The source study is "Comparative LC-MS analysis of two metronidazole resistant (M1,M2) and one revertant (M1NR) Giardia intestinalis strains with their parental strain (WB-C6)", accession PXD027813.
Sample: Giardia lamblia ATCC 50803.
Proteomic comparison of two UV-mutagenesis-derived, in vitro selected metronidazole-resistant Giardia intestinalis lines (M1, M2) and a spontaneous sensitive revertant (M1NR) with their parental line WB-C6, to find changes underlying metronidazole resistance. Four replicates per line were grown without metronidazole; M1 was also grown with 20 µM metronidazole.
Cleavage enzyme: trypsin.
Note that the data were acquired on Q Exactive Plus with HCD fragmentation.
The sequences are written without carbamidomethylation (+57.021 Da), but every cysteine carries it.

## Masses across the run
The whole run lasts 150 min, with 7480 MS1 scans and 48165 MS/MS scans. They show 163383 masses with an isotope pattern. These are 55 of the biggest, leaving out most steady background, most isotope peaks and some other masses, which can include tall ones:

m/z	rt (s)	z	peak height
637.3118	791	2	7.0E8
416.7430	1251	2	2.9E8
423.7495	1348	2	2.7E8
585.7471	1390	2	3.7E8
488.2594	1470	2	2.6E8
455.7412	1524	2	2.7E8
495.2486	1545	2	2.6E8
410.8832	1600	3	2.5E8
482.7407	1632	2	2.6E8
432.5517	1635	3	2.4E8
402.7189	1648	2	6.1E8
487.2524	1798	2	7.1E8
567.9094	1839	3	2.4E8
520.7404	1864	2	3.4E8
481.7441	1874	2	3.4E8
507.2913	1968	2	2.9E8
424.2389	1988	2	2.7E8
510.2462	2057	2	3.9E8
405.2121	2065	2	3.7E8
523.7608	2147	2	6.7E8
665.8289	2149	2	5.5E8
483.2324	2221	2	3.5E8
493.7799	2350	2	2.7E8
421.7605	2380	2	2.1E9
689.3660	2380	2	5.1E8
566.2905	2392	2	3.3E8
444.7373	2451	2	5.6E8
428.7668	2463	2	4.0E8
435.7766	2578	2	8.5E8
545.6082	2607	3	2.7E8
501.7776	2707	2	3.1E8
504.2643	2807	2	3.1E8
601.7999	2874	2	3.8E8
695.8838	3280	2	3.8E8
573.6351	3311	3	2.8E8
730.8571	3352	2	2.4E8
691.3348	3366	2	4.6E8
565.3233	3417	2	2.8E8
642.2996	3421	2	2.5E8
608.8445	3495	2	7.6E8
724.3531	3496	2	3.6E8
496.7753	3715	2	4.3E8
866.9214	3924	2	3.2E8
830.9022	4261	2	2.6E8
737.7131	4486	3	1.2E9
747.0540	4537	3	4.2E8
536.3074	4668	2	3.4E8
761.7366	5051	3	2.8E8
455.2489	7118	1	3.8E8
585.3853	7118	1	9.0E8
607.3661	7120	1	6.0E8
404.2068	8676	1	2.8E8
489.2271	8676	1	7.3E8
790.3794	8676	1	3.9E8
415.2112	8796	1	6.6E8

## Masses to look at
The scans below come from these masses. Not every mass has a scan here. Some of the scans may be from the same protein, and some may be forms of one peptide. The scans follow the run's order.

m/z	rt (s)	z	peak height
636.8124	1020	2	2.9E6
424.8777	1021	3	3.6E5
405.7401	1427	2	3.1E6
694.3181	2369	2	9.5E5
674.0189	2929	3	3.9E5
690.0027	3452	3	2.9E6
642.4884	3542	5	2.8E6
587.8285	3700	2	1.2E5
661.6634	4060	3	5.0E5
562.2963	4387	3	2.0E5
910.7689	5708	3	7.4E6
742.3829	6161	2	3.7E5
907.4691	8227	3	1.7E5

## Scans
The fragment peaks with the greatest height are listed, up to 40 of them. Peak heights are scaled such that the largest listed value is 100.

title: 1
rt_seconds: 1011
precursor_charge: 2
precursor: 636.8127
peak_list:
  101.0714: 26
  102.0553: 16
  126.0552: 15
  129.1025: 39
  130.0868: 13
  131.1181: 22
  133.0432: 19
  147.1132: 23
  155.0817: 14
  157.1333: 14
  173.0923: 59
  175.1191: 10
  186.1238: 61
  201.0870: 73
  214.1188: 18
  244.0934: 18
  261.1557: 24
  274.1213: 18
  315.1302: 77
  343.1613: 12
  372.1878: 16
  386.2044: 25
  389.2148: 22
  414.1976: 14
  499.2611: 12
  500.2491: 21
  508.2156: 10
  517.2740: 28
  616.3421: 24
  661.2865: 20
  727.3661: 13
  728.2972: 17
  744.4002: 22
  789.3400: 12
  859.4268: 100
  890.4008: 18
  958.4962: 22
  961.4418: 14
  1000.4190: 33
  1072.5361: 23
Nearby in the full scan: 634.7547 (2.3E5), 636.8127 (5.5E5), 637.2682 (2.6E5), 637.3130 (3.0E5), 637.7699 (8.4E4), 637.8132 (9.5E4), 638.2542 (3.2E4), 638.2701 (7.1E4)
What it could be:
- AENVDQVQQNK, very strong
Source protein: Ankyrin repeat protein 1 (GL50803_003762, A8BJR8)
Fragment matches:
m/z 101.0714: Q immonium
m/z 102.0553: E immonium
m/z 129.1025: y1-H2O
m/z 130.0868: y1-NH3
m/z 147.1132: y1
m/z 173.0923: a2
m/z 186.1238: internal NV-CO
m/z 201.0870: b2
m/z 214.1188: internal NV
m/z 244.0934: internal EN
m/z 261.1557: y2
m/z 315.1302: b3
m/z 343.1613: internal ENV
m/z 372.1878: y3-NH3
m/z 386.2044: a4
m/z 389.2148: y3
m/z 414.1976: b4
m/z 499.2611: y4-H2O
m/z 500.2491: y4-NH3
m/z 517.2740: y4
m/z 616.3421: y5
m/z 744.4002: y6
m/z 859.4268: y7
m/z 958.4962: y8
m/z 1072.5361: y9

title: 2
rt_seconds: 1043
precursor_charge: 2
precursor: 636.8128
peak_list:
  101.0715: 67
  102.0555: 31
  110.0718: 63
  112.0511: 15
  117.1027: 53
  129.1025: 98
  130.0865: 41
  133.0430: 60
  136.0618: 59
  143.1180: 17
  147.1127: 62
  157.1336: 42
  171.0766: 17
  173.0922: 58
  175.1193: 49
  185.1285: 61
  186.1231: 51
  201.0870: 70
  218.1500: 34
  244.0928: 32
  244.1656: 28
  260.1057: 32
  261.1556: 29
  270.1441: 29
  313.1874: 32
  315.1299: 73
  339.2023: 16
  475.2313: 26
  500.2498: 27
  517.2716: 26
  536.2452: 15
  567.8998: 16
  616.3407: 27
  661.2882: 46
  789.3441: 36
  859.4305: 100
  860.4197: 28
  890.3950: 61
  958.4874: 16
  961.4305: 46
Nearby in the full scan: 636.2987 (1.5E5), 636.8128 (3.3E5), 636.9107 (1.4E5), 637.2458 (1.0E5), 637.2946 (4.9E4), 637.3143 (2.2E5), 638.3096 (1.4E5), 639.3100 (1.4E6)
Same precursor as scan 1. Recurring here: scan 1's b2, b3, y1, y2, y4, y5, y7 and y8.
What it could be:
- AENVDQVQQNK, very strong
Source protein: Ankyrin repeat protein 1 (GL50803_003762, A8BJR8)
Fragment matches:
m/z 101.0715: Q immonium
m/z 102.0555: E immonium
m/z 129.1025: y1-H2O
m/z 130.0865: y1-NH3
m/z 147.1127: y1
m/z 173.0922: a2
m/z 201.0870: b2
m/z 261.1556: y2
m/z 315.1299: b3
m/z 500.2498: y4-NH3
m/z 517.2716: y4
m/z 616.3407: y5
m/z 859.4305: y7
m/z 958.4874: y8

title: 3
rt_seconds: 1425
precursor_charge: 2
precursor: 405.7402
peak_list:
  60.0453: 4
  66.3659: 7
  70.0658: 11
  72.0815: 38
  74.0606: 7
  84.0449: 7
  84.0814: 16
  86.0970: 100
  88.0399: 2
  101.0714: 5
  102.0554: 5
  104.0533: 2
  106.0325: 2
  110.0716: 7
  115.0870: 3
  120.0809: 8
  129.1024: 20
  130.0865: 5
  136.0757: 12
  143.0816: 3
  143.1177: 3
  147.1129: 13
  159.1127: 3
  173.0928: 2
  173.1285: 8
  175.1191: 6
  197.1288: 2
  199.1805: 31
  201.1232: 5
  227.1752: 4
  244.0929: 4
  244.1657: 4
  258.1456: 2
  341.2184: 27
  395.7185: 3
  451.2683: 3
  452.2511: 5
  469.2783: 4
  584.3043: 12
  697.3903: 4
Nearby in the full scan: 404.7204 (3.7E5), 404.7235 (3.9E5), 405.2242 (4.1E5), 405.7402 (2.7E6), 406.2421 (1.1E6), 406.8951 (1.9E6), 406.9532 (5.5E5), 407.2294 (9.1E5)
What it could be:
- LIDQPPK, very strong
Source protein: Outer-arm dynein gamma (GL50803_0016804B, A0A644EYZ9)
Fragment matches:
m/z 70.0658: P immonium
m/z 84.0449: Q-NH3 immonium
m/z 84.0814: K-NH3 immonium
m/z 86.0970: L/I immonium
m/z 88.0399: D immonium
m/z 101.0714: Q immonium
m/z 129.1024: y1-H2O
m/z 130.0865: y1-NH3
m/z 147.1129: y1
m/z 199.1805: a2
m/z 227.1752: b2
m/z 244.0929: internal DQ
m/z 244.1657: y2
m/z 341.2184: y3
m/z 451.2683: y4-H2O
m/z 452.2511: b4-H2O
m/z 469.2783: y4
m/z 584.3043: y5
m/z 697.3903: y6

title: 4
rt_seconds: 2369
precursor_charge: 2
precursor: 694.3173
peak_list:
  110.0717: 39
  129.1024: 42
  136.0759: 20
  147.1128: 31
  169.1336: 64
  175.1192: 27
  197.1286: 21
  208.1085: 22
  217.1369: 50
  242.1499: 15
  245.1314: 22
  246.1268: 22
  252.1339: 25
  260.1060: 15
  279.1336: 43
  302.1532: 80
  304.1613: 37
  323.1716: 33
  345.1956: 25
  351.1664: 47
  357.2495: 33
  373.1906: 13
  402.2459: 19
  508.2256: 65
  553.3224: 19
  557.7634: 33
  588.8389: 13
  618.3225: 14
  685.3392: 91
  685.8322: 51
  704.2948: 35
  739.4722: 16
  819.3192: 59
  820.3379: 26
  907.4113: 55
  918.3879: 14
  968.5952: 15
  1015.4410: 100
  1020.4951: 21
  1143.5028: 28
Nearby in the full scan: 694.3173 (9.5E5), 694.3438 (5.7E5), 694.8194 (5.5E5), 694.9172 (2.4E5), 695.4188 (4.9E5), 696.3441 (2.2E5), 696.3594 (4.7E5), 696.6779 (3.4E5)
What it could be:
- LMGAPVN[+0.9840]GNNDER, very strong
Source protein: Kinase, STE STE20 (GL50803_0010609, A8BP53)
Fragment matches:
m/z 175.1192: y1
m/z 217.1369: a2
m/z 245.1314: b2
m/z 260.1060: internal MGA
m/z 302.1532: b3
m/z 304.1613: y2
m/z 345.1956: a4
m/z 373.1906: b4
m/z 508.2256: y9 2+
m/z 704.2948: y6
m/z 819.3192: y7
m/z 918.3879: y8
m/z 1015.4410: y9
m/z 1143.5028: y11

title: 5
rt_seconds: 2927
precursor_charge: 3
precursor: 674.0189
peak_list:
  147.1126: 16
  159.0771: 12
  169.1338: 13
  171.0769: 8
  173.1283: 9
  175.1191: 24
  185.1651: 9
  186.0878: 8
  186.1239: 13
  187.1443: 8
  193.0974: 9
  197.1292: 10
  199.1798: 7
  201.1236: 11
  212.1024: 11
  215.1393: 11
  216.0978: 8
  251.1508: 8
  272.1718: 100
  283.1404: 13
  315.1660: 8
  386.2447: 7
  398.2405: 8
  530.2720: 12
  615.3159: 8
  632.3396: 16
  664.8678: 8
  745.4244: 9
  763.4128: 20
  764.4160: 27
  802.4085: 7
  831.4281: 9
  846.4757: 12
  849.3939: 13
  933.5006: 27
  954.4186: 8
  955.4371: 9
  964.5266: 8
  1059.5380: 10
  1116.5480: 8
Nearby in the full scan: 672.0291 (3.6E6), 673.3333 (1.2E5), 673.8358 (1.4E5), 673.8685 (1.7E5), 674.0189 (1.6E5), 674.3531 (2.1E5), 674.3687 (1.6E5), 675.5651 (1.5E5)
What it could be:
- KSDATAEKPVTYIIDDPR via the M+1 peak, weak
- SIAKAGDFLENHYRELR via the M+1 peak, very weak
The fragments do not clearly separate these candidates.
Source protein: Ankyrin repeat protein 1 (GL50803_003762, A8BJR8), if the peptide is right
Fragment matches (best match):
m/z 175.1191: y1
m/z 272.1718: y2
m/z 615.3159: y5
m/z 831.4281: b8

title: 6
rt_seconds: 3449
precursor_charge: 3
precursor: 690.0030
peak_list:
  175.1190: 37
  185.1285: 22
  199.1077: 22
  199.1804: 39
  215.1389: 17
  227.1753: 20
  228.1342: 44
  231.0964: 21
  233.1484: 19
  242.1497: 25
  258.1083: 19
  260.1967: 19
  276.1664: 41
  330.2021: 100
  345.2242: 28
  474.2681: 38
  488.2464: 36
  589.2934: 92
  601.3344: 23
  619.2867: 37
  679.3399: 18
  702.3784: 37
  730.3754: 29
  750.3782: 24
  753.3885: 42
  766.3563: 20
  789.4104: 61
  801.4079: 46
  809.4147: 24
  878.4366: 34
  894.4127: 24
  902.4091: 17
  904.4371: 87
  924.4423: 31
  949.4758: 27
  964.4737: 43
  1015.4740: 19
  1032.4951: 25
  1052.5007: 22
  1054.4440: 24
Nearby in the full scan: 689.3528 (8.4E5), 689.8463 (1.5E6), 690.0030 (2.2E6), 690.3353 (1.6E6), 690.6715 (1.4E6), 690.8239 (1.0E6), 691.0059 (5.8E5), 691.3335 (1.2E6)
What it could be:
- LLDEHAAQASQDSIDEAVR, very strong
Source protein: Ankyrin repeat protein 1 (GL50803_003762, A8BJR8)
Fragment matches:
m/z 175.1190: y1
m/z 199.1804: a2
m/z 227.1753: b2
m/z 345.2242: y3
m/z 474.2681: y4
m/z 589.2934: y5
m/z 679.3399: b6
m/z 702.3784: y6
m/z 750.3782: b7
m/z 789.4104: y7
m/z 878.4366: b8
m/z 904.4371: y8
m/z 949.4758: b9
m/z 1015.4740: y9-NH3
m/z 1032.4951: y9
Probably mixed in: LATEYAELPDTR, 2+, precursor 689.85. Ions: b2 185.1285, y2 276.1664, y4 488.2464, y5 601.3344, y6 730.3754, y7 801.4079, y8 964.4737

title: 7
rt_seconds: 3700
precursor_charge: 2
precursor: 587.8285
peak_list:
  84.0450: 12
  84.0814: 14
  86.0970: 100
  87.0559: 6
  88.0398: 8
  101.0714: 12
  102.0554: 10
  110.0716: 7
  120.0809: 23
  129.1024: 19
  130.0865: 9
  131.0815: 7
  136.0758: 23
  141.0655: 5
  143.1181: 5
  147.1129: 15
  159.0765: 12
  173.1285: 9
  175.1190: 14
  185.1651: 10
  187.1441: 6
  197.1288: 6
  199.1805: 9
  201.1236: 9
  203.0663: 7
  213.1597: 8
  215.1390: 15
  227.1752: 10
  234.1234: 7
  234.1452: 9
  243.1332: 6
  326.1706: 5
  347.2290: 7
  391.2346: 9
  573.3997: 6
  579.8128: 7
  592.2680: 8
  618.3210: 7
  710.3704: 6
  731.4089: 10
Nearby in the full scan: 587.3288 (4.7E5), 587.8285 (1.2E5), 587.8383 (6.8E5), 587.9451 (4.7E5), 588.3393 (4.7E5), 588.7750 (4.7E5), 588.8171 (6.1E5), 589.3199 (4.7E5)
What it could be:
- ELTVLSDQIR via the M+1 peak, moderate
Source protein: Ankyrin repeat protein 1 (GL50803_003762, A8BJR8), if the peptide is right
Fragment matches:
m/z 84.0450: E-H2O immonium
m/z 86.0970: L/I immonium
m/z 88.0398: D immonium
m/z 101.0714: Q immonium
m/z 102.0554: a1
m/z 175.1190: y1
m/z 215.1390: a2
m/z 243.1332: b2
m/z 326.1706: b3-H2O
m/z 618.3210: y5
m/z 731.4089: y6

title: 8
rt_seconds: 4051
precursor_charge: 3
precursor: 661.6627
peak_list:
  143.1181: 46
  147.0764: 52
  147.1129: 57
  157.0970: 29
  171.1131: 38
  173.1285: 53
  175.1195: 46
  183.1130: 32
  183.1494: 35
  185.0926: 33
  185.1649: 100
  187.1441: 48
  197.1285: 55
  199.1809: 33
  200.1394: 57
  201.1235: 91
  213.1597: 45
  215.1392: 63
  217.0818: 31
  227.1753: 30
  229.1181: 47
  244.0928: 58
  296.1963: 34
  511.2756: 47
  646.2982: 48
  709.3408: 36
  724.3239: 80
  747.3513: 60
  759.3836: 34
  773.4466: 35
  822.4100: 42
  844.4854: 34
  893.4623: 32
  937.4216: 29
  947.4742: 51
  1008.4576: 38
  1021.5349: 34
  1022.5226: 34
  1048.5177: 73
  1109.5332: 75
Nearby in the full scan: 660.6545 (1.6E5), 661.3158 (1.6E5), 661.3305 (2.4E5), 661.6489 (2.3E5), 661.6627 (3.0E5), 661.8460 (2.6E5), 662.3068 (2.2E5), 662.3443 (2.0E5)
What it could be:
- SPPQQADPITSLDEQVEK via the M+1 peak, strong
Source protein: Ankyrin repeat protein 1 (GL50803_003762, A8BJR8)
Fragment matches:
m/z 147.1129: y1
m/z 157.0970: a2
m/z 185.0926: b2
m/z 724.3239: b7
m/z 747.3513: y6
m/z 947.4742: y8
m/z 1048.5177: y9

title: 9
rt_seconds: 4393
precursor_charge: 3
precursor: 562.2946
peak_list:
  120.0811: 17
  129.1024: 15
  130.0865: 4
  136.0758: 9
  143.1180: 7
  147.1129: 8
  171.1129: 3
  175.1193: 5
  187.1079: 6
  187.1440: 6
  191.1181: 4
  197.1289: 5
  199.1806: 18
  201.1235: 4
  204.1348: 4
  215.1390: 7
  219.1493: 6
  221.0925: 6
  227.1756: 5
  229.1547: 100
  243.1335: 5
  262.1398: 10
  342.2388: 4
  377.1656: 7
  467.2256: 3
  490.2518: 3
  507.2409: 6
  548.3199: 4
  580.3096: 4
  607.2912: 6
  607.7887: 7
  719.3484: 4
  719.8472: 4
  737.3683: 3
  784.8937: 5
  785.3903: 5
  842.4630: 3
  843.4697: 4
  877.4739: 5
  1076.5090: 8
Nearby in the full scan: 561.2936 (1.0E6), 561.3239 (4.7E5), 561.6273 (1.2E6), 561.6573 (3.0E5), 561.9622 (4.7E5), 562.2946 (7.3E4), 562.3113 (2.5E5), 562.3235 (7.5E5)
What it could be:
- ILELHSLEEQIDDK via the M+3 peak, very strong
Source protein: Ankyrin repeat protein 1 (GL50803_003762, A8BJR8)
Fragment matches:
m/z 129.1024: y1-H2O
m/z 130.0865: y1-NH3
m/z 147.1129: y1
m/z 199.1806: a2
m/z 227.1756: b2
m/z 262.1398: y2
m/z 377.1656: y3
m/z 467.2256: internal ELHS
m/z 490.2518: y4
m/z 607.2912: y10 2+
m/z 607.7887: y10 2+ isotope
m/z 719.3484: y12-H2O 2+
m/z 719.8472: y12-H2O 2+ isotope
m/z 784.8937: y13 2+
m/z 785.3903: y13 2+ isotope
m/z 1076.5090: y9

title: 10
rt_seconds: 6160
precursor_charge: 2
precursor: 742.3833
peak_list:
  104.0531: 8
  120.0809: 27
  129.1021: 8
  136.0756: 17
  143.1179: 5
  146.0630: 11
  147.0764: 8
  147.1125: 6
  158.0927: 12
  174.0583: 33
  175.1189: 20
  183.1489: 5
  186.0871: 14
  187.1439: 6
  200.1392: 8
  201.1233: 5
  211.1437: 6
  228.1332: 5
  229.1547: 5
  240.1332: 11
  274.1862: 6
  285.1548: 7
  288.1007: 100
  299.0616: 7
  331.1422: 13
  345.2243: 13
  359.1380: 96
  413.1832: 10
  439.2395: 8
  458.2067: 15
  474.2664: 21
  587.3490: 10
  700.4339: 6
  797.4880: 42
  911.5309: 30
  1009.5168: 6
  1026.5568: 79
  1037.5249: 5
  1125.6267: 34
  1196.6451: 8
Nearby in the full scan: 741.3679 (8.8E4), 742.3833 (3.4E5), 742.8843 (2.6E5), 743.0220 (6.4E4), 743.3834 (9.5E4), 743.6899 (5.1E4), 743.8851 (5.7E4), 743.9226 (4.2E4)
What it could be:
- [+42.0106]-MNAVDNPLIEAVR, very strong
Source protein: Ankyrin repeat protein 1 (GL50803_003762, A8BJR8)
Fragment matches:
m/z 104.0531: M immonium
m/z 146.0630: a1
m/z 158.0927: y1-NH3
m/z 174.0583: b1
m/z 175.1189: y1
m/z 183.1489: internal PL-CO
m/z 186.0871: internal NA
m/z 211.1437: internal PL
m/z 274.1862: y2
m/z 285.1548: internal NAV
m/z 288.1007: b2
m/z 331.1422: a3
m/z 345.2243: y3
m/z 359.1380: b3
m/z 458.2067: b4
m/z 474.2664: y4
m/z 587.3490: y5
m/z 700.4339: y6
m/z 797.4880: y7
m/z 911.5309: y8
m/z 1026.5568: y9
m/z 1125.6267: y10

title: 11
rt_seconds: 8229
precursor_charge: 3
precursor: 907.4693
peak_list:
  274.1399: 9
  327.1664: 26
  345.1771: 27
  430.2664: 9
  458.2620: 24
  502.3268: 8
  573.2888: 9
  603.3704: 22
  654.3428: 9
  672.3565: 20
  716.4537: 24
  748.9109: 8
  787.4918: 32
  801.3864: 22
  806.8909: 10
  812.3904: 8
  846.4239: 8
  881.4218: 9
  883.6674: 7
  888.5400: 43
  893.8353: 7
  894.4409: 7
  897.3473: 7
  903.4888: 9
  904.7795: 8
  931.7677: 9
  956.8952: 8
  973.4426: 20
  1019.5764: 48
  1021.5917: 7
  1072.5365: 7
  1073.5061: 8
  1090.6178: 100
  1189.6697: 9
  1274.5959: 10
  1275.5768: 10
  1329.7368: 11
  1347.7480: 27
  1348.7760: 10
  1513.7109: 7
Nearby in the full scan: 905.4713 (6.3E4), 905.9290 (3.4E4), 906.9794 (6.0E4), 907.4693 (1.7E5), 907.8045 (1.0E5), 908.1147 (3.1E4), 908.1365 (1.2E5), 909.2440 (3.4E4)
What it could be:
- TATAIDVEGDVSDVGTVAMTALTELIK, very strong
Source protein: Kinase, STE STE20 (GL50803_0010609, A8BP53)
Fragment matches:
m/z 274.1399: b3
m/z 327.1664: b4-H2O
m/z 345.1771: b4
m/z 430.2664: a5
m/z 458.2620: b5
m/z 502.3268: y4
m/z 573.2888: b6
m/z 603.3704: y5
m/z 654.3428: b7-H2O
m/z 672.3565: b7
m/z 716.4537: y6
m/z 787.4918: y7
m/z 888.5400: y8
m/z 973.4426: b10
m/z 1019.5764: y9
m/z 1090.6178: y10
m/z 1189.6697: y11
m/z 1329.7368: y13-H2O
m/z 1347.7480: y13
m/z 1513.7109: b16-H2O

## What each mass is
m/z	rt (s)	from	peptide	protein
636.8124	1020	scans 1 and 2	AENVDQVQQNK	Ankyrin repeat protein 1 (A8BJR8)
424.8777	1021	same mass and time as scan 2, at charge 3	AENVDQVQQNK	Ankyrin repeat protein 1 (A8BJR8)
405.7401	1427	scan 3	LIDQPPK	Outer-arm dynein gamma (A0A644EYZ9)
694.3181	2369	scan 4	LMGAPVN[+0.9840]GNNDER	Kinase, STE STE20 (A8BP53)
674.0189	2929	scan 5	KSDATAEKPVTYIIDDPR via the M+1 peak (uncertain)	Ankyrin repeat protein 1 (A8BJR8), if the peptide is right
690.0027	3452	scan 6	LLDEHAAQASQDSIDEAVR	Ankyrin repeat protein 1 (A8BJR8)
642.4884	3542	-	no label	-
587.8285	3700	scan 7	ELTVLSDQIR via the M+1 peak (uncertain)	Ankyrin repeat protein 1 (A8BJR8), if the peptide is right
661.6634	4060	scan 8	SPPQQADPITSLDEQVEK via the M+1 peak	Ankyrin repeat protein 1 (A8BJR8)
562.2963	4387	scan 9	ILELHSLEEQIDDK via the M+3 peak	Ankyrin repeat protein 1 (A8BJR8)
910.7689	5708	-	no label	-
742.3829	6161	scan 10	[+42.0106]-MNAVDNPLIEAVR	Ankyrin repeat protein 1 (A8BJR8)
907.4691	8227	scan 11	TATAIDVEGDVSDVGTVAMTALTELIK	Kinase, STE STE20 (A8BP53)

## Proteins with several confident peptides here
- Scans 1, 2, 6, 8, 9 and 10: 5 peptides of Ankyrin repeat protein 1 (GL50803_003762, A8BJR8). These scans cover residues 1-24, 318-335, 565-578 and 619-637 of its 753 residues. Scans 5 and 7 may belong here too.
- Scans 4 and 11: 2 peptides of Kinase, STE STE20 (GL50803_0010609, A8BP53). These scans cover residues 290-302 and 360-386 of its 423 residues.